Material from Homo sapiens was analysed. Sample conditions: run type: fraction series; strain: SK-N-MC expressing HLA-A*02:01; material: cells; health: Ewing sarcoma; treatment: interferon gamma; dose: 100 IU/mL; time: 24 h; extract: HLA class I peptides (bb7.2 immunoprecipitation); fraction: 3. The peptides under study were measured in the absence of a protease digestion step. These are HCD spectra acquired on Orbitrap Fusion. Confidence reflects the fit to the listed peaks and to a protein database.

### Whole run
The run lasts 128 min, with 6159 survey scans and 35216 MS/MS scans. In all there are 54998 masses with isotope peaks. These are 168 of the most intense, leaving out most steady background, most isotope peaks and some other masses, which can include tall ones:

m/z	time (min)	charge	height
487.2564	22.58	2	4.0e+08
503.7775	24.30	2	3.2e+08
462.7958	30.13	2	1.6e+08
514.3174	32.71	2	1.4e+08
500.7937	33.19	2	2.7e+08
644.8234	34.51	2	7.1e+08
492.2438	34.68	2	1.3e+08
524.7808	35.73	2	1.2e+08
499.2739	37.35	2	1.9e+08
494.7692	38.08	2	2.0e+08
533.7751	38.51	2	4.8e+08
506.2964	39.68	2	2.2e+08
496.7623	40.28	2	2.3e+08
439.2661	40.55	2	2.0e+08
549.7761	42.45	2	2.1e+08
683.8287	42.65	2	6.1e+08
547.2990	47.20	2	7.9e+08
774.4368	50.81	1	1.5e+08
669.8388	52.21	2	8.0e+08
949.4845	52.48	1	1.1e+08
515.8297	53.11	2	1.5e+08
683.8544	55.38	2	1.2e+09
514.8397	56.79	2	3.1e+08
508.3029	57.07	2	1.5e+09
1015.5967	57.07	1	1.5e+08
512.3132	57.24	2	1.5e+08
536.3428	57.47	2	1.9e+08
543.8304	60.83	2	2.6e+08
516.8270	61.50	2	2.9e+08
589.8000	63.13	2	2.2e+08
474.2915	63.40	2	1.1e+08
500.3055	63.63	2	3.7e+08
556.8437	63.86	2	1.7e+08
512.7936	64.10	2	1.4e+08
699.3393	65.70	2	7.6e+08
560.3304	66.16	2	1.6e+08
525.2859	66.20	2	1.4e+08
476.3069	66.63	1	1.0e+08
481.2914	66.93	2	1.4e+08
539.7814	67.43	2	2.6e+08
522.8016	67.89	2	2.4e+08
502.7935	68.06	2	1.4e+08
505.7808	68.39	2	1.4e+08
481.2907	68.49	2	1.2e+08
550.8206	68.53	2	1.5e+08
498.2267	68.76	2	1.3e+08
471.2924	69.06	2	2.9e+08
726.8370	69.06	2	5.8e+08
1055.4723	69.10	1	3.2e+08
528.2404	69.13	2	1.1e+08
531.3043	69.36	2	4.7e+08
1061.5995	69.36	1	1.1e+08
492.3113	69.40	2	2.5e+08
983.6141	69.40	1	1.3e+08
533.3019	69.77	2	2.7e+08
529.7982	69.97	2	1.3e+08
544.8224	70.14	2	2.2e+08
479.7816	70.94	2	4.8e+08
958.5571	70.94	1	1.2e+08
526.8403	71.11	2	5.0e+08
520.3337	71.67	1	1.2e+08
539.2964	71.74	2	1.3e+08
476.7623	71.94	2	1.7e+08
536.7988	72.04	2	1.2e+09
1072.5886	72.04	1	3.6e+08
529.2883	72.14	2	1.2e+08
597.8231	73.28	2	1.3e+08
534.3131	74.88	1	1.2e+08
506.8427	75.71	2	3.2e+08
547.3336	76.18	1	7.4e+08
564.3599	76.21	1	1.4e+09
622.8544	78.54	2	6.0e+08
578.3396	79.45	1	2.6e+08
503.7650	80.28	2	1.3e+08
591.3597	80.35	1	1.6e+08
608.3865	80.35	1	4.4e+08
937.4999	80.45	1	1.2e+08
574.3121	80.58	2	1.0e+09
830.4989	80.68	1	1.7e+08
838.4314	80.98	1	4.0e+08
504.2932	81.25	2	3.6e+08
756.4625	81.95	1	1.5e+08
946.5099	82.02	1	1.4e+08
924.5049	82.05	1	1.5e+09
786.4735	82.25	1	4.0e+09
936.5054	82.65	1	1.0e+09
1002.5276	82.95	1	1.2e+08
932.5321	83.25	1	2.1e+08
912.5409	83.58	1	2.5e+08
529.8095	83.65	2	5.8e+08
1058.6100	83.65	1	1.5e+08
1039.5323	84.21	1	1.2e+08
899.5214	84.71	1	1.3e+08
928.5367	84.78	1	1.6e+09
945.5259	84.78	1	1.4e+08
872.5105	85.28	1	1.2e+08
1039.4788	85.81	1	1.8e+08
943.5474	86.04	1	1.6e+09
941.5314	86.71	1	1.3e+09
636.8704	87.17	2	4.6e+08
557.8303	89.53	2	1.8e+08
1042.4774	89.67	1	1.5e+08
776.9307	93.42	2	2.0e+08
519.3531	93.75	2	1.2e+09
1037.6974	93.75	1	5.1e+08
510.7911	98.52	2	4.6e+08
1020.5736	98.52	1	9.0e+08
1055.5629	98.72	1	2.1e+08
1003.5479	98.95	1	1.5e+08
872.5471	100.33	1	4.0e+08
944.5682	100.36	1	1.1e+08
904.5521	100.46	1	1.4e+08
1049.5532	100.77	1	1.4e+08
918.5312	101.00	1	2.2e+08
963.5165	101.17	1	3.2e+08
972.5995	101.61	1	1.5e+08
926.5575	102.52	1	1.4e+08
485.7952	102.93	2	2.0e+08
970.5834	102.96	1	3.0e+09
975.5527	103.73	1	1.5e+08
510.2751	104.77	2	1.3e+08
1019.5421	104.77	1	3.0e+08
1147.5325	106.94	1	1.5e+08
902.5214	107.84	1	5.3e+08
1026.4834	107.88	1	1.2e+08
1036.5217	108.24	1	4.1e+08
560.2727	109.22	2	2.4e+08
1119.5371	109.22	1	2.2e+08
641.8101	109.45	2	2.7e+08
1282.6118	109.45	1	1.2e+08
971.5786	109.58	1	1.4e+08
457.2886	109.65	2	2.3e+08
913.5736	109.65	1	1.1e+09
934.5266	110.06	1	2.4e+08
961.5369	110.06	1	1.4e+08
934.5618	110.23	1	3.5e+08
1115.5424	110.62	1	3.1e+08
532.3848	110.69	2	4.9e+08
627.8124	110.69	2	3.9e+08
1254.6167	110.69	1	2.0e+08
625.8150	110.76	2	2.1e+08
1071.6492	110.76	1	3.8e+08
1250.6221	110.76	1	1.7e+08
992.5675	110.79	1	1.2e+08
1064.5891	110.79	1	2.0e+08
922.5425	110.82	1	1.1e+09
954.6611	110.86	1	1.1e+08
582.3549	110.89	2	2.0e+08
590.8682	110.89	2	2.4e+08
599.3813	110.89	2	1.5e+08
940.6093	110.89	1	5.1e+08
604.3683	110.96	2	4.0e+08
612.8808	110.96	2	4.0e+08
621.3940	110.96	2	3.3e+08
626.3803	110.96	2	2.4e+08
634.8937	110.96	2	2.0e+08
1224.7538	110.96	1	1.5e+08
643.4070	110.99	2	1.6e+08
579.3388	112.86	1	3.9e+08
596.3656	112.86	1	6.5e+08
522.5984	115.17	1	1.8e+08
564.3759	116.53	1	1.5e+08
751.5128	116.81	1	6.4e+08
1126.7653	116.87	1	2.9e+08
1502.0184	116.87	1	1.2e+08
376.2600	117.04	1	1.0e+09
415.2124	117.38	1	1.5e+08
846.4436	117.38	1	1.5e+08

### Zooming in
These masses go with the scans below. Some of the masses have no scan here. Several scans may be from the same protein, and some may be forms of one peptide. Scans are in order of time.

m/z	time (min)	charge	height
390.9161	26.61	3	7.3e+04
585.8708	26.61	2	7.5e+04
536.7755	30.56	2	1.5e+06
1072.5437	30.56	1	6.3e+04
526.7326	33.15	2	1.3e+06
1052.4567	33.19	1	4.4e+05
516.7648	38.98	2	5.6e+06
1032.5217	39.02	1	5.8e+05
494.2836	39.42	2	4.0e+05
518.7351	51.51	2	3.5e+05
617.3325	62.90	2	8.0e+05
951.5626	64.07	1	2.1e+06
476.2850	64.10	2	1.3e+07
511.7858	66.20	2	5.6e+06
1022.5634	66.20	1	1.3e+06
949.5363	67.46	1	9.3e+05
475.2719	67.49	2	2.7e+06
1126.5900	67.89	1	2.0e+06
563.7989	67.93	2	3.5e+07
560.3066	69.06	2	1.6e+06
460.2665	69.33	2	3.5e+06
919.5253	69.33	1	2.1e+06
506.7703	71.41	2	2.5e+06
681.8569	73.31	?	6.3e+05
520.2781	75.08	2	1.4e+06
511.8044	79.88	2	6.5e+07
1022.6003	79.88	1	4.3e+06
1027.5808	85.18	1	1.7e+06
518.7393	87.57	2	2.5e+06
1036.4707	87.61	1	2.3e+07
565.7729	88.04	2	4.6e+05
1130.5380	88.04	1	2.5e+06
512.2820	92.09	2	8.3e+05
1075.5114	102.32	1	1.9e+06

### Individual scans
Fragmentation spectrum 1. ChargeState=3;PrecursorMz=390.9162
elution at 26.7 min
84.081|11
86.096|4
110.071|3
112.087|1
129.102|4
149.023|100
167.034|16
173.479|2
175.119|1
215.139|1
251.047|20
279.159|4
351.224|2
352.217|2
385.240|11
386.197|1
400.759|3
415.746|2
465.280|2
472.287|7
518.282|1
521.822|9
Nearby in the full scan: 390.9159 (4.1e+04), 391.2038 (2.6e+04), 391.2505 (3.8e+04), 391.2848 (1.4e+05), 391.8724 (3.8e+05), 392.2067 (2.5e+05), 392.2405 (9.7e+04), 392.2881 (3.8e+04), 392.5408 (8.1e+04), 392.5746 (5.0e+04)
Proposed peptide: KLEERLKRV
ID confidence: high, 90%
Source protein: Axin-1 (AXIN1, O15169)
Matched peaks: imm(K-NH3) at 84.08, precursor-NH3+++ at 385.24, y8++ at 521.82, imm(L/I) at 86.10, y6++ at 400.76, y7++ at 465.28, imm(R-NH3) at 112.09

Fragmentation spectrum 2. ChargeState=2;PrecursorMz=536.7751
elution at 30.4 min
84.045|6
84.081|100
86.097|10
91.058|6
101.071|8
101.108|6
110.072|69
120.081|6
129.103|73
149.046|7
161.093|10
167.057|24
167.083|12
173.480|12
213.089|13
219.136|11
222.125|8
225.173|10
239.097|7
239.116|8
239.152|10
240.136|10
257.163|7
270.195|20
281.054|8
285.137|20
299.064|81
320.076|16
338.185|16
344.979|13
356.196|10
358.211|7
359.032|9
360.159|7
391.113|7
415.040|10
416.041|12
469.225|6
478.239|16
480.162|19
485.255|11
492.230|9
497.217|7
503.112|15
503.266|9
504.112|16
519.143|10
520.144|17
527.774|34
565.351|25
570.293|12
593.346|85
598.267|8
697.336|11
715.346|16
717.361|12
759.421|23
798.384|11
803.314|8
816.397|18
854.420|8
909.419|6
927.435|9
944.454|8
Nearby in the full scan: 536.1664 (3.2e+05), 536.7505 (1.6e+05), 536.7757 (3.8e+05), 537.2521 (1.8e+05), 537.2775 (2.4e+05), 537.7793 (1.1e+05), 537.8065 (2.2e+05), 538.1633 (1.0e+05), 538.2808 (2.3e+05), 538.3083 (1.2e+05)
Proposed peptide: KQTPDFHTV
ID confidence: very high, 99%
Source protein: Nucleolar protein 11 (NOL11, Q9H8H0)
Matched peaks: imm(K-NH3) at 84.08, imm(H) at 110.07, precursor-H2O++ at 527.77, y7 at 816.40, b8++ at 478.24, y3-H2O at 338.19, y6 at 715.35, b5 at 570.29, b6 at 717.36, y6-H2O at 697.34, y4-H2O at 485.26, y2 at 219.14, y7-H2O at 798.38, b2-NH3 at 240.14, y3 at 356.20, b2-H2O at 239.15, y4 at 503.27, y8-NH3 at 927.44, y8 at 944.45, int PDFHT at 598.27, b7 at 854.42, imm(Q) at 101.07, b3 at 358.21, int PDF at 360.16, int PDFH at 497.22, b2 at 257.16, imm(F) at 120.08, imm(Q-NH3) at 84.05, a1 at 101.11

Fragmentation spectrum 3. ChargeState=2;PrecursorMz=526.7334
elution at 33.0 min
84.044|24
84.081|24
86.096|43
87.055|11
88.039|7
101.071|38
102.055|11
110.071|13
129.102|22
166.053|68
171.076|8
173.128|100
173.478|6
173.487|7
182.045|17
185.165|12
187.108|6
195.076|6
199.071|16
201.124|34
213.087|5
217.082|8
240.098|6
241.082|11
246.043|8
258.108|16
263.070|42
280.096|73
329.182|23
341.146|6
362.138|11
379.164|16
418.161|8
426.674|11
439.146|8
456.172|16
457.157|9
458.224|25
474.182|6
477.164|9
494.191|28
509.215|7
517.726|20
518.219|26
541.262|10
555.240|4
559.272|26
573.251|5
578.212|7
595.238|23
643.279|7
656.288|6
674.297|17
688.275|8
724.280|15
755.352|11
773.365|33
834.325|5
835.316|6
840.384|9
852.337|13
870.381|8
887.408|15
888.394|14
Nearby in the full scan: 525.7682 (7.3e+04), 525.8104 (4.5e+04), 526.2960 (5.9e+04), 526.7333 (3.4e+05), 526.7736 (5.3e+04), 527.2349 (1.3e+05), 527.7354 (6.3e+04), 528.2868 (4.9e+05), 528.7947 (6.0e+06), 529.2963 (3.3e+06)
Proposed peptide: SLQETDVNM(ox)
ID confidence: very high, 99%
Source protein: Nucleolar protein 11 (NOL11, Q9H8H0)
Matched peaks: a2 at 173.13, y2 at 280.10, y1 at 166.05, imm(L/I) at 86.10, y2-NH3 at 263.07, imm(Q) at 101.07, b2 at 201.12, b7 at 773.37, y4 at 494.19, precursor-NH3++ at 518.22, b5 at 559.27, b4 at 458.22, imm(E-H2O) at 84.04, y5 at 595.24, b3 at 329.18, precursor-H2O++ at 517.73, b6 at 674.30, y3 at 379.16, int TD-H2O at 199.07, int QE at 258.11, b8 at 887.41, y6 at 724.28, y7 at 852.34, imm(N) at 87.06, imm(E) at 102.06, b7-H2O at 755.35, y3-NH3 at 362.14, b5-H2O at 541.26, y4-NH3 at 477.16, b8-NH3 at 870.38, int TD at 217.08, imm(D) at 88.04, y5-NH3 at 578.21, int QETD at 474.18, b6-H2O at 656.29, int QE-H2O at 240.10, y7-NH3 at 835.32, y7-H2O at 834.33

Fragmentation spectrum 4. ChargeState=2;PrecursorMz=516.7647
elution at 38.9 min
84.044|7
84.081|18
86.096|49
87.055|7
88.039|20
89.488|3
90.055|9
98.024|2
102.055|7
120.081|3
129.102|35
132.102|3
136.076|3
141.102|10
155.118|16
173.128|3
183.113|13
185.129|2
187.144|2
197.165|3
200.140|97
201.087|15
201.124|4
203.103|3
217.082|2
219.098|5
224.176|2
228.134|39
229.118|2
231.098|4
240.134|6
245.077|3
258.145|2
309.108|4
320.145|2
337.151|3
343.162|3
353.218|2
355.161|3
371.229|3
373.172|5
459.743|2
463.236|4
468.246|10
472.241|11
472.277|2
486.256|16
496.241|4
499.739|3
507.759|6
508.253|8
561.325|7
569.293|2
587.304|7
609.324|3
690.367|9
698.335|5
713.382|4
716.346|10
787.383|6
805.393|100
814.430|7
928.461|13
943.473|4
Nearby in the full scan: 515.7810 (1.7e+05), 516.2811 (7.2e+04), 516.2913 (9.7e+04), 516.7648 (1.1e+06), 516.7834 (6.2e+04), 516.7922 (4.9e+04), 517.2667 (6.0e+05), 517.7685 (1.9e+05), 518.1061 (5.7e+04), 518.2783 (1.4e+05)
Proposed peptide: NIDEKLTEA
ID confidence: very high, 99%
Source protein: Histone PARylation factor 1 (HPF1, Q9NWY4)
Matched peaks: y7 at 805.39, a2 at 200.14, imm(L/I) at 86.10, b2 at 228.13, imm(D) at 88.04, imm(K-NH3) at 84.08, int IDEK at 486.26, y2-H2O at 201.09, b8++ at 472.24, y6 at 690.37, y1 at 90.06, precursor-NH3++ at 508.25, b7 at 814.43, imm(E-H2O) at 84.04, a1 at 87.06, y5 at 561.33, imm(E) at 102.06, y7-H2O at 787.38, int EK-H2O at 240.13, precursor-H2O++ at 507.76, y2 at 219.10, int DEK at 373.17, int TE at 231.10, b6 at 713.38, int ID-CO at 201.12, b8 at 943.47, b8-H2O++ at 463.24, b3 at 343.16, int EKL at 371.23, int DE at 245.08, int DEK-H2O at 355.16, int TE-CO at 203.10, y3 at 320.15, int EK at 258.15, int ID at 229.12, y8++ at 459.74, int DE-CO at 217.08, int EKLT at 472.28, int EKL-H2O at 353.22

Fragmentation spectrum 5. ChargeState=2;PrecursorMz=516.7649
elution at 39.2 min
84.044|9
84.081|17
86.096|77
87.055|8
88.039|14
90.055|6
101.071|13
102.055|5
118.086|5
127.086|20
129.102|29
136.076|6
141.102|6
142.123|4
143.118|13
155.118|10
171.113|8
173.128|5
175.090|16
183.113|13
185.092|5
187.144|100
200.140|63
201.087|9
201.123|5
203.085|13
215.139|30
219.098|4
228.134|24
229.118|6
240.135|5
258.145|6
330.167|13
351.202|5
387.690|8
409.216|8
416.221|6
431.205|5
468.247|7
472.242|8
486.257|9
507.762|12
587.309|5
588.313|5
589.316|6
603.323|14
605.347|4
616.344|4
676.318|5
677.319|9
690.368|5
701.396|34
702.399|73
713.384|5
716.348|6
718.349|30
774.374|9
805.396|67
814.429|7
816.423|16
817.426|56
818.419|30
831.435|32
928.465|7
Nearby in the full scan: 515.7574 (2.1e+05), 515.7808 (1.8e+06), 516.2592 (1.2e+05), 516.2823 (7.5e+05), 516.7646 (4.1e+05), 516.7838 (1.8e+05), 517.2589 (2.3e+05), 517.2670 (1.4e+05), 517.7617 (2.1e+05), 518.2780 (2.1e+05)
The same precursor as scan 4 and at about the same time. The peaks in common include that scan's b2, b6, b7, b8++, y1, y2, y6 and y7.
Proposed peptide: NIDEKLTEA
ID confidence: very high, 99%
Source protein: Histone PARylation factor 1 (HPF1, Q9NWY4)
Matched peaks: imm(L/I) at 86.10, y7 at 805.40, a2 at 200.14, b2 at 228.13, imm(K-NH3) at 84.08, imm(D) at 88.04, precursor-H2O++ at 507.76, y2-H2O at 201.09, int IDEK at 486.26, imm(E-H2O) at 84.04, a1 at 87.06, b8++ at 472.24, b7 at 814.43, y1 at 90.06, imm(E) at 102.06, y6 at 690.37, b6 at 713.38, y2 at 219.10

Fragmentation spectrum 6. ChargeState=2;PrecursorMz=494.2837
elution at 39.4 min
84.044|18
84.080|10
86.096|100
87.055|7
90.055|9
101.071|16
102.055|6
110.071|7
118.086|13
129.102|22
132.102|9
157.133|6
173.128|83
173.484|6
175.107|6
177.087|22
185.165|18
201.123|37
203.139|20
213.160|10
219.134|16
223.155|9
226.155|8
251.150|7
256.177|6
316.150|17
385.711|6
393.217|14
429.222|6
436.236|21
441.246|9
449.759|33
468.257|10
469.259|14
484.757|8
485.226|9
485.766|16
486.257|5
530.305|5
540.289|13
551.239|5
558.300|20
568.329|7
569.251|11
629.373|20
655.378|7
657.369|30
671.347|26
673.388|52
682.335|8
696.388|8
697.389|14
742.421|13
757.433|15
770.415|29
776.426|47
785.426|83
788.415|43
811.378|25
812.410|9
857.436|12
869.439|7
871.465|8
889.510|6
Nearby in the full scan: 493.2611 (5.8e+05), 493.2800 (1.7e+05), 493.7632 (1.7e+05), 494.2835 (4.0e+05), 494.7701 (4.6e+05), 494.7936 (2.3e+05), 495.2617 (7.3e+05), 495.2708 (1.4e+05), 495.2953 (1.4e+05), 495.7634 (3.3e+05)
Proposed peptide: RLNSSVQLA
ID confidence: high, 95%
Source protein: Armadillo repeat-containing X-linked protein 3 (ARMCX3, Q9UH62)
Matched peaks: imm(L/I) at 86.10, b7 at 785.43, b8++ at 449.76, b6 at 657.37, b5 at 558.30, y2 at 203.14, a6 at 629.37, imm(Q-NH3) at 84.04, imm(Q) at 101.07, precursor-NH3++ at 485.77, a7 at 757.43, b7++ at 393.22, b5-H2O at 540.29, y1 at 90.06, b8-NH3++ at 441.25, imm(N) at 87.06, a5 at 530.31
Probably co-isolated: SLDPKTNTL/2 at m/z 494.77, with y1 at 132.10, b2 at 201.12, b3 at 316.15, y6 at 673.39, y7 at 788.42, b8 at 857.44

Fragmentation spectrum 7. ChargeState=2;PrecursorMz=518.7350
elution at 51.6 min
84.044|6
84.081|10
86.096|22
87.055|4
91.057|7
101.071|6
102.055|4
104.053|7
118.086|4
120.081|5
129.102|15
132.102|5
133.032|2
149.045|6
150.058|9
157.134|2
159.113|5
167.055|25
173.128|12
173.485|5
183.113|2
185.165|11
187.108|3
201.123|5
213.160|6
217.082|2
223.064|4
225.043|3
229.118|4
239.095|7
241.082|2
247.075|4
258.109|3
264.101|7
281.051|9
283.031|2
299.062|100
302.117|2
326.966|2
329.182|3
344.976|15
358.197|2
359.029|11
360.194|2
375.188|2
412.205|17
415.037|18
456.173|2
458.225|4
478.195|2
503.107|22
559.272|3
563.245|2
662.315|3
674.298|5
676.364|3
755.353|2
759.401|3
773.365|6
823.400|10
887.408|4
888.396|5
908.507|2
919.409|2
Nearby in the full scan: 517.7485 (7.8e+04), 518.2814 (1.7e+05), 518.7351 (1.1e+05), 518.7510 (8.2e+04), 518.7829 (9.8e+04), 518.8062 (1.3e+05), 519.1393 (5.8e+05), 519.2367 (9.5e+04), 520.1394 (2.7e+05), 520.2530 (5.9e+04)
Against scan 3, this peptide measures about 16.00 Da lighter. Recurring here: that scan's b2, b3, b4, b5, b6, b7 and b8. Shifted by that mass: scan 3's y1 to 150.06, y2 to 264.10, y4 to 478.20.
Proposed peptide: SLQETDVNM
ID confidence: very high, 99%
Source protein: Nucleolar protein 11 (NOL11, Q9H8H0)
Matched peaks: imm(L/I) at 86.10, a2 at 173.13, y1 at 150.06, y2 at 264.10, imm(M) at 104.05, imm(E-H2O) at 84.04, imm(Q) at 101.07, b7 at 773.37, b2 at 201.12, b6 at 674.30, b8 at 887.41, imm(N) at 87.06, y2-NH3 at 247.08, imm(E) at 102.06, b4 at 458.23, b5 at 559.27, b3 at 329.18, b7-H2O at 755.35, b2-H2O at 183.11, y4 at 478.20

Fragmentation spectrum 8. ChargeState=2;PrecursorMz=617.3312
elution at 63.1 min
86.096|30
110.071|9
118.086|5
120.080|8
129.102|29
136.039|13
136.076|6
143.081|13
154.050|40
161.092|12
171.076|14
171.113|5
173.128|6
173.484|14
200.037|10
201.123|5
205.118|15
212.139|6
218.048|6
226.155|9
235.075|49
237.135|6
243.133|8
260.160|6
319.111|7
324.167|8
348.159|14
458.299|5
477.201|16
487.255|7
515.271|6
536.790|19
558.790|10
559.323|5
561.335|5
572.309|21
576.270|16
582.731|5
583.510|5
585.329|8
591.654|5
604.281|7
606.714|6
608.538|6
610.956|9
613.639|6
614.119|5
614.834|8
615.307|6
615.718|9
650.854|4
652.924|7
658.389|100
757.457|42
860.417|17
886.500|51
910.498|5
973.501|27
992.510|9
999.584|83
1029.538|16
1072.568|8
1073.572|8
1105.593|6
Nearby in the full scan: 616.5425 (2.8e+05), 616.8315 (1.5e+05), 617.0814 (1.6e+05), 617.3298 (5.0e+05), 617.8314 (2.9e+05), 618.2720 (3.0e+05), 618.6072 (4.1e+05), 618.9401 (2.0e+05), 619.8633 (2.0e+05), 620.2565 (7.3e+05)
Proposed peptide: SM(ox)LEVPRSISV
ID confidence: very high, 99%
Source protein: Pleckstrin homology domain-containing family A member 7 (PLEKHA7, Q6IQ23)
Matched peaks: y6 at 658.39, y9 at 999.58, y8 at 886.50, b2 at 235.08, y7 at 757.46, imm(L/I) at 86.10, b5 at 576.27, b9 at 1029.54, b4 at 477.20, y2 at 205.12, b3 at 348.16, b2-CH4SO at 171.08, b10++ at 558.79, int LE at 243.13, precursor-CH4SO++ at 585.33, b9++ at 515.27, int SI-CO at 173.13, y5 at 561.34, int SI at 201.12, y1 at 118.09
Probably co-isolated: KLM(ox)DEVAGIVAA/2 at m/z 616.83, with y2 at 161.09, y3 at 260.16, b8 at 860.42, b9 at 973.50, b10 at 1072.57

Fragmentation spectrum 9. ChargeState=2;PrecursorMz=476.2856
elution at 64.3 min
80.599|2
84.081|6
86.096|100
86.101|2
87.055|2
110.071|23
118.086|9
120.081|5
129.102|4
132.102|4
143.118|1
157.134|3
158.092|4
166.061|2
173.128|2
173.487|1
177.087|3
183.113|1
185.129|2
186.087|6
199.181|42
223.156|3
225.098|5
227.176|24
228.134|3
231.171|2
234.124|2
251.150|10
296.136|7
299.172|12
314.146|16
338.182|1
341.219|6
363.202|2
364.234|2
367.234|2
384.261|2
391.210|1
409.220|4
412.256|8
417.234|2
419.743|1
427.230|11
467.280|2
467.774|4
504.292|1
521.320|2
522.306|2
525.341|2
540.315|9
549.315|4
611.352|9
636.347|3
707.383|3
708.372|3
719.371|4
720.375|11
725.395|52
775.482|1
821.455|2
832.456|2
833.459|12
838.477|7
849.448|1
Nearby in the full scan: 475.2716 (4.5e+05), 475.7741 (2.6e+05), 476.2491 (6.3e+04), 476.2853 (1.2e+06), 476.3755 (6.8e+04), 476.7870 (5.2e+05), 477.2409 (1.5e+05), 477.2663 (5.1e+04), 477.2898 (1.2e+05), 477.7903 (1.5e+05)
Proposed peptide: LLNAILHSA
ID confidence: very high, 99%
Source protein: Nucleolar protein 11 (NOL11, Q9H8H0)
Matched peaks: imm(L/I) at 86.10, y7 at 725.40, a2 at 199.18, b2 at 227.18, imm(H) at 110.07, y3 at 314.15, int LNA at 299.17, y4 at 427.23, int LH at 251.15, y6 at 611.35, y5 at 540.32, b4 at 412.26, y3-H2O at 296.14, y8 at 838.48, b3 at 341.22, int NA at 186.09, int HS at 225.10, precursor-NH3++ at 467.77, y4-H2O at 409.22, int NA-CO at 158.09, int LN at 228.13, int LH-CO at 223.16, int AI-CO at 157.13, y7-NH3 at 708.37, y2 at 177.09, y7-H2O at 707.38, y7++ at 363.20, int ILH at 364.23, precursor-H2O++ at 467.28, imm(N) at 87.06, b5 at 525.34, int AI at 185.13, a4 at 384.26, y8-NH3 at 821.46, y5-H2O at 522.31, b7 at 775.48, int LHS at 338.18, y8++ at 419.74

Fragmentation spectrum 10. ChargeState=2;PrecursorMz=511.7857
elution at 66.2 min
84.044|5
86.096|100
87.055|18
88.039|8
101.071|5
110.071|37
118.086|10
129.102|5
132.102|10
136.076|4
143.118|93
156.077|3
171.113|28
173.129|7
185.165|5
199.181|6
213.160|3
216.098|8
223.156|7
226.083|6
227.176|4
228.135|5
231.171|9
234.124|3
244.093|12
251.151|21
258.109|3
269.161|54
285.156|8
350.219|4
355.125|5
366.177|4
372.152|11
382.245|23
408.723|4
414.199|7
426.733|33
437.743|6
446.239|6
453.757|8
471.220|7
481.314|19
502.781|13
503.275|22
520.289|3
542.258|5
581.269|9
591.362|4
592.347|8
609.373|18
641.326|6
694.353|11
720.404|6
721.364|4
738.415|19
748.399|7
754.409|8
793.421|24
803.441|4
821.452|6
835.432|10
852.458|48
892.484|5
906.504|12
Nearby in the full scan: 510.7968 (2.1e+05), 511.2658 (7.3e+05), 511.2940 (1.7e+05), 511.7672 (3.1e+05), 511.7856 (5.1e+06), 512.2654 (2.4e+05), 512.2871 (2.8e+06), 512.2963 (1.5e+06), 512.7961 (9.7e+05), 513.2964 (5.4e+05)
Proposed peptide: GLNEQVLHL
ID confidence: very high, 99%
Source protein: Small G protein signaling modulator 3 (SGSM3, Q96HU1)
Matched peaks: imm(L/I) at 86.10, a2 at 143.12, y2 at 269.16, y7 at 852.46, imm(H) at 110.07, y7++ at 426.73, b2 at 171.11, y3 at 382.25, precursor-NH3++ at 503.28, y2-H2O at 251.15, y4 at 481.31, y6 at 738.42, y5 at 609.37, imm(N) at 87.06, precursor-H2O++ at 502.78, int NE at 244.09, int NEQ at 372.15, y1 at 132.10, y7-NH3 at 835.43, b3 at 285.16, y5-NH3 at 592.35, b7 at 754.41, b4 at 414.20, int NEQV at 471.22, b8++ at 446.24, y6-H2O at 720.40, b6 at 641.33, int NE-H2O at 226.08, imm(Q) at 101.07, b5 at 542.26, int LN at 228.14, int VL-CO at 185.17, imm(E-H2O) at 84.04, int VLH at 350.22, int EQ at 258.11, int VL at 213.16
Probably co-isolated: SQIHDIVLV/2 at m/z 512.30, with y1 at 118.09, b2 at 216.10, y2 at 231.17, b5 at 581.27, b6 at 694.35, b7 at 793.42, b8 at 906.50

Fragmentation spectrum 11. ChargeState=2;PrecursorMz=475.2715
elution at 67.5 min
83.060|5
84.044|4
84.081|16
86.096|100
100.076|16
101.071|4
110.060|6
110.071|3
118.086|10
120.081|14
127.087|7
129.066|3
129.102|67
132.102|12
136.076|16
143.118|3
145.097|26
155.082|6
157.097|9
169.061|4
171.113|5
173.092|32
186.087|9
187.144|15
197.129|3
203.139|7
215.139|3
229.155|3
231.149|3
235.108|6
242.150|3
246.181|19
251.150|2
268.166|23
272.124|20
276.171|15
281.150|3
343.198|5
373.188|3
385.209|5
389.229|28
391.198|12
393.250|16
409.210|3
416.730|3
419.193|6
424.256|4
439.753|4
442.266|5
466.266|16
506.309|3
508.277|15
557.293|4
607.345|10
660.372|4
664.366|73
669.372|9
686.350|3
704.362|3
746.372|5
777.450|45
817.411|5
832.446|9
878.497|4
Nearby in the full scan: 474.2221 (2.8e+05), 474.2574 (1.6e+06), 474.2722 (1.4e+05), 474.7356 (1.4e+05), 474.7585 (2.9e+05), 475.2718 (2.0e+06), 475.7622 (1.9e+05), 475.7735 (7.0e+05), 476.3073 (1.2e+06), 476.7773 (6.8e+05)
Proposed peptide: ATIGVDFKV
ID confidence: very high, 99%
Source protein: Ras-related protein Rab-18 (RAB18, Q9NP72)
Matched peaks: imm(L/I) at 86.10, y6 at 664.37, int GV-CO at 129.10, y7 at 777.45, b2 at 173.09, y7++ at 389.23, a2 at 145.10, b3-H2O at 268.17, int GVD at 272.12, y2 at 246.18, y3 at 393.25, imm(K-NH3) at 84.08, y1-H2O at 100.08, precursor-H2O++ at 466.27, y4 at 508.28, int TI-CO at 187.14, int FK at 276.17, imm(F) at 120.08, int DFK at 391.20, y5 at 607.35, y1 at 118.09, int GV at 157.10, b2-H2O at 155.08, int GVDF at 419.19, b5 at 442.27, int IG at 171.11, b4 at 343.20, int IGVD at 385.21, y8++ at 439.75, y8 at 878.50, b5-H2O at 424.26, b6 at 557.29, y2-NH3 at 229.16, int TI-H2O at 197.13, b8++ at 416.73, int TI at 215.14, int IG-CO at 143.12, b7-H2O at 686.35, b7 at 704.36

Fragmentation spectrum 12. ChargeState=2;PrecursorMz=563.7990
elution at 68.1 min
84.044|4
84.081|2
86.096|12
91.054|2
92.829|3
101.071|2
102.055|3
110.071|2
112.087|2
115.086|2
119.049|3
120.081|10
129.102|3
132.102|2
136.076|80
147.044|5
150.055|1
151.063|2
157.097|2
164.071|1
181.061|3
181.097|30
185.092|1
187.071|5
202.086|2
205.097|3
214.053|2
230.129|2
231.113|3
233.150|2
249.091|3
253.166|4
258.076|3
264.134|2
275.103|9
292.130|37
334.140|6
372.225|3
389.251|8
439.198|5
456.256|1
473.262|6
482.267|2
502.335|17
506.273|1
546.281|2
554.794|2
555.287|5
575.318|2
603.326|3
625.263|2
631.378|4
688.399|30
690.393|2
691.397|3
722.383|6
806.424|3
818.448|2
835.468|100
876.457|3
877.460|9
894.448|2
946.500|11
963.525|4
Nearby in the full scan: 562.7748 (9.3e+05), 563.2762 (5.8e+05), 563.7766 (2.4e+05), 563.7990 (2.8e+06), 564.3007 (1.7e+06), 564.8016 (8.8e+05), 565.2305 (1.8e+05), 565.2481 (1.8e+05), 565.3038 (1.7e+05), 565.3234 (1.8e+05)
Proposed peptide: YQFGEIRTI
ID confidence: very high, 99%
Source protein: Pre-mRNA-splicing factor RBM22 (RBM22, Q9NW64)
Matched peaks: y7 at 835.47, imm(Y) at 136.08, b2 at 292.13, y6 at 688.40, y4 at 502.34, imm(L/I) at 86.10, y8-NH3 at 946.50, imm(F) at 120.08, b2-NH3 at 275.10, y3 at 389.25, int FGE at 334.14, y8-H2O++ at 473.26, precursor-NH3++ at 555.29, b3 at 439.20, int GE at 187.07, y8 at 963.53, y5 at 631.38, imm(E-H2O) at 84.04, int FG at 205.10, imm(E) at 102.06, y3-NH3 at 372.23, y1 at 132.10, precursor-H2O++ at 554.79, imm(R-NH3) at 112.09, y2 at 233.15, b5 at 625.26, a2 at 264.13, y8++ at 482.27, imm(Q) at 101.07, b7 at 894.45, y7-NH3 at 818.45, int GEIR at 456.26

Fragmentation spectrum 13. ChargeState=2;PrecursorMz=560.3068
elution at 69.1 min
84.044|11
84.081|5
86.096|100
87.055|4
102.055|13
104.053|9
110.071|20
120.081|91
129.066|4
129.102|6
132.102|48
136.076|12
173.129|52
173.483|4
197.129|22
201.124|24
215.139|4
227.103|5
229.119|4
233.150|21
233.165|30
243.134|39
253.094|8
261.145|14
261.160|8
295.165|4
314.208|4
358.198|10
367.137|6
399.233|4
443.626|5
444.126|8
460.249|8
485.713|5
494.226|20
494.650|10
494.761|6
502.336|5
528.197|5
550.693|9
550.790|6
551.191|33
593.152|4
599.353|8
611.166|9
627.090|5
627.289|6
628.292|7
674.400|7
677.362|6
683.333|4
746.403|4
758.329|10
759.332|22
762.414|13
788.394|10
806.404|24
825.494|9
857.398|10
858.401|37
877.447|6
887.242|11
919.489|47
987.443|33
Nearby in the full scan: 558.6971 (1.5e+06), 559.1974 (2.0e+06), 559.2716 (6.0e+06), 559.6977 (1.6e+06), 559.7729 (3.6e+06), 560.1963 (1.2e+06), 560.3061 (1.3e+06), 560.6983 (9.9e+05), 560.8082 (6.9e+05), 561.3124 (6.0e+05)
Proposed peptide: SLLERYPEI
ID confidence: very high, 99%
Source protein: Probable ATP-dependent RNA helicase DDX60-like (DDX60L, Q5H9U9)
Matched peaks: imm(L/I) at 86.10, a2 at 173.13, y1 at 132.10, y7 at 919.49, y2-H2O at 243.13, y6 at 806.40, b2 at 201.12, y2 at 261.15, imm(E) at 102.06, b6 at 762.41, imm(Y) at 136.08, imm(E-H2O) at 84.04, y3 at 358.20, y6-H2O at 788.39, b5 at 599.35, y7++ at 460.25, y5 at 677.36, b8++ at 494.76, int PE at 227.10, b3 at 314.21, int LER at 399.23

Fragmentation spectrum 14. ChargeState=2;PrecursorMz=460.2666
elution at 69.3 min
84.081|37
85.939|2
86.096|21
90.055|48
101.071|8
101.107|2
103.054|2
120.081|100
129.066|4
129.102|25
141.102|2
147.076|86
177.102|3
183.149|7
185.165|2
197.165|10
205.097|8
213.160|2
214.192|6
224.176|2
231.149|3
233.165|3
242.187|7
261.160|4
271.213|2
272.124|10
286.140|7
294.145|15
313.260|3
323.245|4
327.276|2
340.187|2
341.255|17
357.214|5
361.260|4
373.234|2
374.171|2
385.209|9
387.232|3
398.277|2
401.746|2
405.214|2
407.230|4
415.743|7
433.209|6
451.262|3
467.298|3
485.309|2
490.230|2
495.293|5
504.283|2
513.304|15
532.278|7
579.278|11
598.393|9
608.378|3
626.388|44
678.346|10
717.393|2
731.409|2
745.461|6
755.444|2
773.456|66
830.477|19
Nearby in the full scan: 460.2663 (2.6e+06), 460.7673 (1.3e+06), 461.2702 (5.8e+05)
Proposed peptide: KIVGDLFGA
ID confidence: very high, 99%
Source protein: Methionine synthase (MTR, Q99707)
Matched peaks: imm(F) at 120.08, y2 at 147.08, b7 at 773.46, y1 at 90.06, b6 at 626.39, imm(K-NH3) at 84.08, imm(L/I) at 86.10, b8 at 830.48, b3 at 341.26, y3 at 294.15, b5 at 513.30, y6 at 579.28, int VGD at 272.12, y7 at 678.35, a6 at 598.39, int IVGD at 385.21, int FG at 205.10, int GDL at 286.14, b2 at 242.19, b8++ at 415.74, int GDLF at 433.21, a7 at 745.46, a2 at 214.19, b5-H2O at 495.29, y2-H2O at 129.07, y4 at 407.23, int LF at 261.16, b3-H2O at 323.25, b7++ at 387.23, precursor-H2O++ at 451.26, int LF-CO at 233.17, int FG-CO at 177.10, b6-H2O at 608.38, a3 at 313.26, b4 at 398.28, b2-H2O at 224.18, int IV-CO at 185.17, b7-H2O at 755.44, a5 at 485.31, int IV at 213.16, a1 at 101.11

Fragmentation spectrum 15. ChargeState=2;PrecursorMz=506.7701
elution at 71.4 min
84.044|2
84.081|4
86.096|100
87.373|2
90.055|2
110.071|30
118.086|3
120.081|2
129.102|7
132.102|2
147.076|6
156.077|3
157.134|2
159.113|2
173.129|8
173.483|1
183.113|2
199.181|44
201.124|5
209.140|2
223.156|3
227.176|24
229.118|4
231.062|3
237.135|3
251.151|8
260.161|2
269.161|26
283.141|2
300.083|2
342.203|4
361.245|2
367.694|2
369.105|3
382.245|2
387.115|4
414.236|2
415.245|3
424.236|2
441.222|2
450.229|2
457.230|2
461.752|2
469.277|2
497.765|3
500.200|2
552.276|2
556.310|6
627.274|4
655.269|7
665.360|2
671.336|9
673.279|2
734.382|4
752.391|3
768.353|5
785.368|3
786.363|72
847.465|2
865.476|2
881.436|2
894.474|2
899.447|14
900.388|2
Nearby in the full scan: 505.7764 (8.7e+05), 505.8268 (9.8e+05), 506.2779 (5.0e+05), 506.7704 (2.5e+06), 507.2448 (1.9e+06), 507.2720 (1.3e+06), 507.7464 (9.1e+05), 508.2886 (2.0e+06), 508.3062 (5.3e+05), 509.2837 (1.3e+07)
Proposed peptide: LLDDSSLHL
ID confidence: very high, 99%
Source protein: Lethal(2) giant larvae protein homolog 1 (LLGL1, Q15334)
Matched peaks: imm(L/I) at 86.10, y7 at 786.36, a2 at 199.18, imm(H) at 110.07, y2 at 269.16, b2 at 227.18, y8 at 899.45, y6 at 671.34, int SL-CO at 173.13, y2-H2O at 251.15, y5 at 556.31, int SL at 201.12, y7-H2O at 768.35, int LD at 229.12, b3 at 342.20, int DD at 231.06, precursor-H2O++ at 497.77, y3 at 382.25, y4 at 469.28, y1 at 132.10, int SL-H2O at 183.11, b8++ at 441.22, y8++ at 450.23, b8 at 881.44, b4 at 457.23

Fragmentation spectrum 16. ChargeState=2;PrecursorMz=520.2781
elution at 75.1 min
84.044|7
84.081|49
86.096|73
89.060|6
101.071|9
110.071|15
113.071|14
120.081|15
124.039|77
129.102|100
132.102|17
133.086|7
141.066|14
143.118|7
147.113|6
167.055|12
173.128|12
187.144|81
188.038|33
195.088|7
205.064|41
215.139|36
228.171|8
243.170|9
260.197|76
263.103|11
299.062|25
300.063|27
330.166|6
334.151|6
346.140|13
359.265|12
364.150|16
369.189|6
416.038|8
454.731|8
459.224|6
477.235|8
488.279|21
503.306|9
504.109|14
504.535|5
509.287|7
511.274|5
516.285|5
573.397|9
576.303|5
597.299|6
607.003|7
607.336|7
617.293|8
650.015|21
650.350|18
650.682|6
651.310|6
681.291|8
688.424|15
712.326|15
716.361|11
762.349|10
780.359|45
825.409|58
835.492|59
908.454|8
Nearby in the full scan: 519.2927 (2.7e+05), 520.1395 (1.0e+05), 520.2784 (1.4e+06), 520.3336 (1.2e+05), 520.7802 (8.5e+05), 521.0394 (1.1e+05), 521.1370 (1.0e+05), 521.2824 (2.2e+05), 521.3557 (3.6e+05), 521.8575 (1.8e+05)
Proposed peptide: GM(ox)FDTLVKI
ID confidence: very high, 99%
Source protein: Solute carrier family 25 member 32 (SLC25A32, Q9H2D1)
Matched peaks: y2 at 260.20, imm(L/I) at 86.10, y7 at 835.49, imm(K-NH3) at 84.08, b7 at 780.36, b2 at 205.06, precursor-CH4SO++ at 488.28, y1 at 132.10, int FDT at 364.15, imm(F) at 120.08, y6 at 688.42, b2-CH4SO at 141.07, int FDT-H2O at 346.14, y3 at 359.27, b7-CH4SO at 716.36, b7-H2O at 762.35, y5 at 573.40, y2-NH3 at 243.17, b8 at 908.45, b6-CH4SO at 617.29, int FDTL at 477.24, b8++ at 454.73, b6 at 681.29, int DTL at 330.17, precursor-H2O++ at 511.27
Probably co-isolated: TILDDIGHGV/2 at m/z 520.28, with b2 at 215.14, y4 at 369.19, y6 at 597.30, y7 at 712.33, y8 at 825.41

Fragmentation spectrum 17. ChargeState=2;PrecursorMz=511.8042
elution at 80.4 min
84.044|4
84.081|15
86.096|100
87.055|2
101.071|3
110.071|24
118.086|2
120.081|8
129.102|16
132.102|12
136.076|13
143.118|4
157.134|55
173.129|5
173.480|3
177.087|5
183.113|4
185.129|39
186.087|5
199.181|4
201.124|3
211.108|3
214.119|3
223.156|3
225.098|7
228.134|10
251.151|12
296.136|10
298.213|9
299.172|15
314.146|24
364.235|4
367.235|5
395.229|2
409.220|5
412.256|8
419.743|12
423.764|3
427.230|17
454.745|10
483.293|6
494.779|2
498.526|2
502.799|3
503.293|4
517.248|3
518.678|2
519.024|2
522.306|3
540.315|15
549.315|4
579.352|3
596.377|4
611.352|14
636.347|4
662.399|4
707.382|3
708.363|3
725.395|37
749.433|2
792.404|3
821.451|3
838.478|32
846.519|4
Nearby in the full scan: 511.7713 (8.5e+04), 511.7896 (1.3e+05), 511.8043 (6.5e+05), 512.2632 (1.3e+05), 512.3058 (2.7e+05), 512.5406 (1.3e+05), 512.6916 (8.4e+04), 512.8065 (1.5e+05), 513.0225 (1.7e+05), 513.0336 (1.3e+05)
Against scan 9, this peptide measures about 71.04 Da heavier. The peaks in common include scan 9's y2, y3, y4, y5, y6, y7, y8 and y8++. Moved by the same mass: that scan's b2 to 298.21 (b3 here), b3 to 412.26 (b4 here), b4 to 483.29 (b5 here), b5 to 596.38 (b6 here), b7 to 846.52 (b8 here).
Proposed peptide: ALLNAILHSA
ID confidence: very high, 99%
Source protein: Nucleolar protein 11 (NOL11, Q9H8H0)
Matched peaks: imm(L/I) at 86.10, a2 at 157.13, b2 at 185.13, y7 at 725.40, y8 at 838.48, imm(H) at 110.07, y3 at 314.15, y4 at 427.23, int LNA at 299.17, y5 at 540.32, y6 at 611.35, y8++ at 419.74, int LH at 251.15, int LN at 228.13, y3-H2O at 296.14, b3 at 298.21, b4 at 412.26, int HS at 225.10, b5 at 483.29, y4-H2O at 409.22, int NA at 186.09, y2 at 177.09, b8 at 846.52, b6 at 596.38, precursor-NH3++ at 503.29, int ILH at 364.24, int LH-CO at 223.16, y8-NH3 at 821.45, y7-H2O at 707.38, precursor-H2O++ at 502.80, b6-NH3 at 579.35, y7-NH3 at 708.36, y5-H2O at 522.31, b8++ at 423.76, b4-NH3 at 395.23, imm(N) at 87.06

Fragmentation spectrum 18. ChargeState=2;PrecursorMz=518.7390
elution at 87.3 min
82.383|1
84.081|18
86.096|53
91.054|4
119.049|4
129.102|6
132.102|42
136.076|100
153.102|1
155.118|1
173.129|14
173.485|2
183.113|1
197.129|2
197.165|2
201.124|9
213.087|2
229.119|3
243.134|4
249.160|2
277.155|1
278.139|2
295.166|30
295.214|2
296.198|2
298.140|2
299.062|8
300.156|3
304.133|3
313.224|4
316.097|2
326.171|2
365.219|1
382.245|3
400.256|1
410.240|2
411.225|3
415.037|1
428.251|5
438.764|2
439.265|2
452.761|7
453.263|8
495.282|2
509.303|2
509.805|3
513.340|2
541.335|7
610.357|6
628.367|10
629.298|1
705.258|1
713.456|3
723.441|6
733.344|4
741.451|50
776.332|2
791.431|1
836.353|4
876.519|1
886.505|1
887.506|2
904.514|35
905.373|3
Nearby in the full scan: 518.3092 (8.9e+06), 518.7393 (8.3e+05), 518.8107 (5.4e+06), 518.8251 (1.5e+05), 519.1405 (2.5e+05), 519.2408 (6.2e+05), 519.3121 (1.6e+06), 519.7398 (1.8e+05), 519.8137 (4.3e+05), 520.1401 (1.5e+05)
Proposed peptide: SLCPDLM(ox)EI
ID confidence: very high, 99%
Source protein: Nucleolar protein 11 (NOL11, Q9H8H0)
Matched peaks: imm(L/I) at 86.10, y1 at 132.10, a2 at 173.13, b2 at 201.12, y6 at 733.34, y7 at 836.35, y2-H2O at 243.13, b3 at 304.13, b8 at 905.37, b7 at 776.33, int PDL at 326.17, int CPD at 316.10, b2-H2O at 183.11, b6 at 629.30
Probably co-isolated: KALDLSLYL/2 at m/z 518.31, with y2 at 295.17, b3 at 313.22, b4 at 428.25, y4 at 495.28, b5 at 541.34, b6 at 628.37, b7 at 741.45, b8 at 904.51

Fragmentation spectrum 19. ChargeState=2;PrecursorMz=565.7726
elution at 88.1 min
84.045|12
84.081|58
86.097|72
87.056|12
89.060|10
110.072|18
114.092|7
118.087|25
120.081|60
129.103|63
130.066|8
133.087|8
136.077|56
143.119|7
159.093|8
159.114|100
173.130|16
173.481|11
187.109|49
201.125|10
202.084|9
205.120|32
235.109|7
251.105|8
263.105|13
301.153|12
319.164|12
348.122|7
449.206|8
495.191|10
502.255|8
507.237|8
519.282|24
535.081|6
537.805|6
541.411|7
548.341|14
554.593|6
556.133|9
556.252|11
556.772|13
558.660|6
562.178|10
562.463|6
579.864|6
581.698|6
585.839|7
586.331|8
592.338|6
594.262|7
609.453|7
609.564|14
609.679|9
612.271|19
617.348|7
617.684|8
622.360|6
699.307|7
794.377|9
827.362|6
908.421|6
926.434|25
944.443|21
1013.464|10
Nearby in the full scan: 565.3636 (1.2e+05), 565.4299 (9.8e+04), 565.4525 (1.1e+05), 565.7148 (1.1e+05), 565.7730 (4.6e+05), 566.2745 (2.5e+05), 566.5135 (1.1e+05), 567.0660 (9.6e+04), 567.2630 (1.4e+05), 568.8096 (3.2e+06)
Proposed peptide: SVFDYSINSV
ID confidence: very high, 99%
Source protein: Nucleolar protein 11 (NOL11, Q9H8H0)
Matched peaks: a2 at 159.11, imm(L/I) at 86.10, imm(F) at 120.08, imm(Y) at 136.08, b2 at 187.11, y2 at 205.12, y1 at 118.09, b8 at 926.43, y5 at 519.28, y8 at 944.44, b5 at 612.27, int SI-CO at 173.13, precursor-H2O++ at 556.77, int FD at 263.11, y3 at 319.16, imm(N) at 87.06, y3-H2O at 301.15, int SI at 201.13, b9 at 1013.46, int NS at 202.08, b7-H2O at 794.38, y5-NH3 at 502.26, int YS at 251.11, b4 at 449.21, b5-H2O at 594.26, b6 at 699.31, int FD-CO at 235.11, b8-H2O at 908.42

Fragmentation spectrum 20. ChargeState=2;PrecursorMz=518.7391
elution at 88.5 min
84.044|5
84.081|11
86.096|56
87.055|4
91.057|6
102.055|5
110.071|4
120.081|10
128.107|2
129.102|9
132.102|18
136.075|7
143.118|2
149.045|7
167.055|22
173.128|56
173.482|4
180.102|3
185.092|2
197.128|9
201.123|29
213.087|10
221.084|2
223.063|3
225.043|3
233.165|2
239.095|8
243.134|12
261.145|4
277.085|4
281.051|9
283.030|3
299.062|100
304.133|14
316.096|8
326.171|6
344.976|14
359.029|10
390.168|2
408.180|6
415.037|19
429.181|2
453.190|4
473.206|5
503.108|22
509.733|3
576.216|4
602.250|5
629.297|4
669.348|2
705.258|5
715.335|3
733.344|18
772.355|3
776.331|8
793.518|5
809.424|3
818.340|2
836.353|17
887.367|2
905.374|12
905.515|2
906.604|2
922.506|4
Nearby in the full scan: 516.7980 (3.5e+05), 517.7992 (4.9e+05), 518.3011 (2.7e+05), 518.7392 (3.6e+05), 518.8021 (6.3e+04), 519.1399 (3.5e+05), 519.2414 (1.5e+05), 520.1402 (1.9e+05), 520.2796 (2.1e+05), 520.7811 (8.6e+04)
The same precursor as scan 18. Recurring here: scan 18's b2, b3, b6, b7, b8, y1, y6 and y7.
Proposed peptide: SLCPDLM(ox)EI
ID confidence: very high, 99%
Source protein: Nucleolar protein 11 (NOL11, Q9H8H0)
Matched peaks: imm(L/I) at 86.10, a2 at 173.13, b2 at 201.12, y6 at 733.34, y1 at 132.10, y7 at 836.35, b3 at 304.13, y2-H2O at 243.13, b8 at 905.37, int PD at 213.09, int CPD at 316.10, b7 at 776.33, y3 at 408.18, int PDL at 326.17, int PDLM(ox) at 473.21, imm(E-H2O) at 84.04, int PDLM(ox)E at 602.25, imm(E) at 102.06, b6 at 629.30, y2 at 261.15, int M(ox)E at 277.09, y7-CH4SO at 772.36, precursor-H2O++ at 509.73, y6-H2O at 715.34, y6-CH4SO at 669.35, y7-H2O at 818.34, int LCPD at 429.18, b8-H2O at 887.37, int PD-CO at 185.09, y3-H2O at 390.17

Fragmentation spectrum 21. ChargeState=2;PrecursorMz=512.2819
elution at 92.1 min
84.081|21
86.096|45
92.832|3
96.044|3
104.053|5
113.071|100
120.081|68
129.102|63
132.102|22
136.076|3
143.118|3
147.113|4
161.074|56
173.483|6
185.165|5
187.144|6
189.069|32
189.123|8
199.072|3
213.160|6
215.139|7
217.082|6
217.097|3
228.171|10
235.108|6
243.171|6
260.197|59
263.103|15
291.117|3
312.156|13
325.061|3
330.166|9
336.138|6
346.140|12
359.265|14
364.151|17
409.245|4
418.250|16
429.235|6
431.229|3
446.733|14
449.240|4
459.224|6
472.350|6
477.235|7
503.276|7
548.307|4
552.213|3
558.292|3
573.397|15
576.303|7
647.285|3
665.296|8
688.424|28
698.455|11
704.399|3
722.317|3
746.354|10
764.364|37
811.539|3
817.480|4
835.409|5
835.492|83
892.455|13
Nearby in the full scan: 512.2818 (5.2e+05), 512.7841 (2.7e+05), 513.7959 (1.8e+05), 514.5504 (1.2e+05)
Compared with scan 16, the neutral mass is about 15.99 Da lighter. Recurring here: that scan's y1, y2, y3, y5, y6 and y7. Shifted by that mass, divided by the ion's charge: that scan's b2 to 189.07, b6 to 665.30, b7 to 764.36, b8 to 892.46, b8++ to 446.73.
Proposed peptide: GMFDTLVKI
ID confidence: very high, 99%
Source protein: Solute carrier family 25 member 32 (SLC25A32, Q9H2D1)
Matched peaks: y7 at 835.49, imm(F) at 120.08, y2 at 260.20, a2 at 161.07, imm(L/I) at 86.10, b7 at 764.36, b2 at 189.07, y6 at 688.42, y1 at 132.10, imm(K-NH3) at 84.08, int FDT at 364.15, y7++ at 418.25, int FD at 263.10, y5 at 573.40, b8++ at 446.73, y3 at 359.27, b8 at 892.46, int DTL-H2O at 312.16, int FDT-H2O at 346.14, int VK at 228.17, b7-H2O at 746.35, int DTL at 330.17, b6 at 665.30, int TL at 215.14, int FDTL at 477.24, precursor-H2O++ at 503.28, y2-NH3 at 243.17, int DT at 217.08, int TL-CO at 187.14, b3 at 336.14, int FD-CO at 235.11, int DTLV at 429.24, int LV at 213.16, y4 at 472.35, int LV-CO at 185.17, imm(M) at 104.05, y7-H2O++ at 409.25, y7-H2O at 817.48, b5 at 552.21, int DT-H2O at 199.07, b6-H2O at 647.29

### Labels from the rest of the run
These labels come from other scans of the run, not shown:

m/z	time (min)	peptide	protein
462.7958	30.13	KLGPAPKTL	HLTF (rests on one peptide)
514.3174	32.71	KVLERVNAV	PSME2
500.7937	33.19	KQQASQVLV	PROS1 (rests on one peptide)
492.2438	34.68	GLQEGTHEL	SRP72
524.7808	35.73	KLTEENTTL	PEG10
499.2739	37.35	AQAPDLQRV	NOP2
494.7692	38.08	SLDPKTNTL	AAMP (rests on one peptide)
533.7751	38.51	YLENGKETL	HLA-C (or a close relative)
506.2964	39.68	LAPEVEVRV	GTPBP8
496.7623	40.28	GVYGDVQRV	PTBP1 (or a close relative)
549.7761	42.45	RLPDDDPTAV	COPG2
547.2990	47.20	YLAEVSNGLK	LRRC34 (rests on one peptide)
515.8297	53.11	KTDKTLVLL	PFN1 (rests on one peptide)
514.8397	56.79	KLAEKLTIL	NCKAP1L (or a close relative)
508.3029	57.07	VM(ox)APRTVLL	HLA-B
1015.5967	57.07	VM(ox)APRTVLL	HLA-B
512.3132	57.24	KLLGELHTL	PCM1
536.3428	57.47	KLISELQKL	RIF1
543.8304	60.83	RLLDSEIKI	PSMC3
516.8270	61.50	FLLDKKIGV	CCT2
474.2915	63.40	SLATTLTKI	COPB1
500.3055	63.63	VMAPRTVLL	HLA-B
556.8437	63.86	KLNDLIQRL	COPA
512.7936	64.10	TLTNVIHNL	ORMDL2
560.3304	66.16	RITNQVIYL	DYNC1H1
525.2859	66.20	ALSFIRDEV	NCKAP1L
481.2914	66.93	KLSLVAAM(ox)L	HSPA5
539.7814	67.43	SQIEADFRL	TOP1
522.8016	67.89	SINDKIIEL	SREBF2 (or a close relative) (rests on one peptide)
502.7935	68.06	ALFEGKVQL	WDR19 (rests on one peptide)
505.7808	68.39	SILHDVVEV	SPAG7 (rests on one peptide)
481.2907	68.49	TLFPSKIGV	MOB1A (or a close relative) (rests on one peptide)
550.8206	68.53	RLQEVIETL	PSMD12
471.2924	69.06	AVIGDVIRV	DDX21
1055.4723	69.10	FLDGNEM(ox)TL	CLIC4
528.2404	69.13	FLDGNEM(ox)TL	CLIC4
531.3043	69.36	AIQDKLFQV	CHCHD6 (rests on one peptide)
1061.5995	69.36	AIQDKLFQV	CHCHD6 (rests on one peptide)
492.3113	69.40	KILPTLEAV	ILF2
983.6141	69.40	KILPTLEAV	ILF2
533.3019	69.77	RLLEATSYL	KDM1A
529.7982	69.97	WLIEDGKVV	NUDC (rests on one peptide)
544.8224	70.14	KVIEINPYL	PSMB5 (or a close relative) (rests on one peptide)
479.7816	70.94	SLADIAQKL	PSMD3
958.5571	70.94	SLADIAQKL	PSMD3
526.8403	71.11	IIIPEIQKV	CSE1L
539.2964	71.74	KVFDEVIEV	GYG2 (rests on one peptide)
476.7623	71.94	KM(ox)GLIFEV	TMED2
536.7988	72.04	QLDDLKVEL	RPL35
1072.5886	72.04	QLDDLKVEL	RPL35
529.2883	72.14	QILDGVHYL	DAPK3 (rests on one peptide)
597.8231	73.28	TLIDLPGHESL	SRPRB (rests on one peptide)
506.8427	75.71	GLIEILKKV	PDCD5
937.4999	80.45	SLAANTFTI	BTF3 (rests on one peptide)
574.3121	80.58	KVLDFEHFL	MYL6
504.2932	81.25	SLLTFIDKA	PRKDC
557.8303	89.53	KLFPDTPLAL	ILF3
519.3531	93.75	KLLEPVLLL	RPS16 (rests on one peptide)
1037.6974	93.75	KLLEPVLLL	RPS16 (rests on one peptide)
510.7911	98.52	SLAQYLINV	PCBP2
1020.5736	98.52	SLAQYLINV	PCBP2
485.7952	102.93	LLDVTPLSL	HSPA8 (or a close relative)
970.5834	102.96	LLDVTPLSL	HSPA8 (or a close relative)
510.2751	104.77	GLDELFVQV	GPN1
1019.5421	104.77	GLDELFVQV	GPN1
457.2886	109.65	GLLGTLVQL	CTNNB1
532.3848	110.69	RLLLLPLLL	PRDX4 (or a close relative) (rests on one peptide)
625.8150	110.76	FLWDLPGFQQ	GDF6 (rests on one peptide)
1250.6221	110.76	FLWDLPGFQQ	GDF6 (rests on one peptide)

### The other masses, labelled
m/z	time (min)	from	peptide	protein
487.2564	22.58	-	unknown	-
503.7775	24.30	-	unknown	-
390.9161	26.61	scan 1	KLEERLKRV	AXIN1
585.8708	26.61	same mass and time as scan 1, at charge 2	KLEERLKRV	AXIN1
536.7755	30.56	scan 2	KQTPDFHTV	NOL11
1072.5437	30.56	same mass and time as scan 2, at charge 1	KQTPDFHTV	NOL11
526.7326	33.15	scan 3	SLQETDVNM(ox)	NOL11
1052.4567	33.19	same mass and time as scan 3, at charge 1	SLQETDVNM(ox)	NOL11
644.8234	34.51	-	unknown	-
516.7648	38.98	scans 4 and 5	NIDEKLTEA	HPF1
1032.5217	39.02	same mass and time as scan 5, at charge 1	NIDEKLTEA	HPF1
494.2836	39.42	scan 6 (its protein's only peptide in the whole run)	RLNSSVQLA	ARMCX3 (rests on one peptide)
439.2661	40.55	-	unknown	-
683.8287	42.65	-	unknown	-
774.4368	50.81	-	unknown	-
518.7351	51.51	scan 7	SLQETDVNM	NOL11
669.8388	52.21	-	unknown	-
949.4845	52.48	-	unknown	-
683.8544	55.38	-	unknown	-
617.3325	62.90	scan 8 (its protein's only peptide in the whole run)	SM(ox)LEVPRSISV	PLEKHA7 (rests on one peptide)
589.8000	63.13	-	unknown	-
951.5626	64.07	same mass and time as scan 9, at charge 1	LLNAILHSA	NOL11
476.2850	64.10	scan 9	LLNAILHSA	NOL11
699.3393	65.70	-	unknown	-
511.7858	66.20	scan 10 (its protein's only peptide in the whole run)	GLNEQVLHL	SGSM3 (rests on one peptide)
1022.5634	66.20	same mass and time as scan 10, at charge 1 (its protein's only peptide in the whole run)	GLNEQVLHL	SGSM3 (rests on one peptide)
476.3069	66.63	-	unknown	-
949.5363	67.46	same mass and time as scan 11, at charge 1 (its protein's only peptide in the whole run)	ATIGVDFKV	RAB18 (rests on one peptide)
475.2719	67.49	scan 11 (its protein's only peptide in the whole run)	ATIGVDFKV	RAB18 (rests on one peptide)
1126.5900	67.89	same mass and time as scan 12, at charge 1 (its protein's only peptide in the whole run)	YQFGEIRTI	RBM22 (rests on one peptide)
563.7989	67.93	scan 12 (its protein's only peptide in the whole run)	YQFGEIRTI	RBM22 (rests on one peptide)
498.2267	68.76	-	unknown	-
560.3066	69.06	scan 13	SLLERYPEI	DDX60L
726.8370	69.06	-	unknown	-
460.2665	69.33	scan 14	KIVGDLFGA	MTR
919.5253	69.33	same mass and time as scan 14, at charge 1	KIVGDLFGA	MTR
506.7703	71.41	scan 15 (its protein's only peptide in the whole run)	LLDDSSLHL	LLGL1 (rests on one peptide)
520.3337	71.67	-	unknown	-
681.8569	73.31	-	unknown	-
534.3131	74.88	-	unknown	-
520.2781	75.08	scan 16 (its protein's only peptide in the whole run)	GM(ox)FDTLVKI	SLC25A32 (rests on one peptide)
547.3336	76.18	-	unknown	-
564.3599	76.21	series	likely an ethoxylated polymer, one of a series 44.026 Da apart in neutral mass	-
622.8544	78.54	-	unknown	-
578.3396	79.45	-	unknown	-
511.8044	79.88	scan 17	ALLNAILHSA	NOL11
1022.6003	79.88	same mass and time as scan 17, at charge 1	ALLNAILHSA	NOL11
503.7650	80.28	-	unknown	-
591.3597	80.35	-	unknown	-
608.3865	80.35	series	likely an ethoxylated polymer, one of a series 44.026 Da apart in neutral mass	-
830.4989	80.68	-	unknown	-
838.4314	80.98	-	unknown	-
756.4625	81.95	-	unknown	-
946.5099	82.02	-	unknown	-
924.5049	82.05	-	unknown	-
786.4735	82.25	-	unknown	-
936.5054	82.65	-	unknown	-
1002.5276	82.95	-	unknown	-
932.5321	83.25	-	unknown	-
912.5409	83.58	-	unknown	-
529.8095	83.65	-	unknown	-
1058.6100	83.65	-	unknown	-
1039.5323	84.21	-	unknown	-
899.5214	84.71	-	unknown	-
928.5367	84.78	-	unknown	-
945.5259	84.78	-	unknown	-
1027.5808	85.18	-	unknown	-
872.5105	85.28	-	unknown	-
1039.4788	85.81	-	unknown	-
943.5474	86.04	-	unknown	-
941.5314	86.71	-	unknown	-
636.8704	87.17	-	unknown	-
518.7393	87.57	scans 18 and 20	SLCPDLM(ox)EI	NOL11
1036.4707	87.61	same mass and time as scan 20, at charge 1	SLCPDLM(ox)EI	NOL11
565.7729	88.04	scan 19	SVFDYSINSV	NOL11
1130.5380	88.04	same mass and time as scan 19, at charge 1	SVFDYSINSV	NOL11
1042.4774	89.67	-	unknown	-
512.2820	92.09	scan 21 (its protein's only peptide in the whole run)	GMFDTLVKI	SLC25A32 (rests on one peptide)
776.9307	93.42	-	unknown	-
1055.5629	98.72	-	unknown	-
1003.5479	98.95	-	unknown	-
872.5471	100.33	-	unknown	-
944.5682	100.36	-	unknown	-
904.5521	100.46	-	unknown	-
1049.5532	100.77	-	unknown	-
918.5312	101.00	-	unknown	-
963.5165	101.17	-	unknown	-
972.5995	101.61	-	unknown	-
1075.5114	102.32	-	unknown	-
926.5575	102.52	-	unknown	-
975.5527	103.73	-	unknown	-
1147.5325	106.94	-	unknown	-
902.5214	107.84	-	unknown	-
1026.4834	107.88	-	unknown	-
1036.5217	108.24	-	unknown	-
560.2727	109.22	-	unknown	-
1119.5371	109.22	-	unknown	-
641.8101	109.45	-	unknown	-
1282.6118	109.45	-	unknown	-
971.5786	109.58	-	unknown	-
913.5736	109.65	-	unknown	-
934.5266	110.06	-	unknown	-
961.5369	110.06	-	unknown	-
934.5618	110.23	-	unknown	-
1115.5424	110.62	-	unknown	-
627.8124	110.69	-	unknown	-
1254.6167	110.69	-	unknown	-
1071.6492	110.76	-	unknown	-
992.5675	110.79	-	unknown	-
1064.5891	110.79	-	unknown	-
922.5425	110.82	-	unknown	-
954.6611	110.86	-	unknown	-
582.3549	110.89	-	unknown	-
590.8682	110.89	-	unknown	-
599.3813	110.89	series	likely an ethoxylated polymer, one of a series 44.026 Da apart in neutral mass	-
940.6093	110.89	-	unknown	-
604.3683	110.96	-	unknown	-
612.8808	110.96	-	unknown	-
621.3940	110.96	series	likely an ethoxylated polymer, one of a series 44.026 Da apart in neutral mass	-
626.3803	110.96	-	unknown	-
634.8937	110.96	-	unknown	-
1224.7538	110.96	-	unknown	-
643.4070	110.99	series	likely an ethoxylated polymer, one of a series 44.026 Da apart in neutral mass	-
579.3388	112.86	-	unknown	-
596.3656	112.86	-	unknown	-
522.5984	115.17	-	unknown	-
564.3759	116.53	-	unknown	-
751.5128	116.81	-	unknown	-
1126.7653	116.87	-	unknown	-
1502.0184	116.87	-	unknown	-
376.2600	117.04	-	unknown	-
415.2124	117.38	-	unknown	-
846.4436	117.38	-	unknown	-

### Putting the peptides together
- Scans 2, 3, 7, 9, 17, 18, 19 and 20: 6 peptides of Nucleolar protein 11 (NOL11, Q9H8H0). These scans cover residues 424-432, 468-476, 515-523, 525-534 and 586-595 of its 719 residues.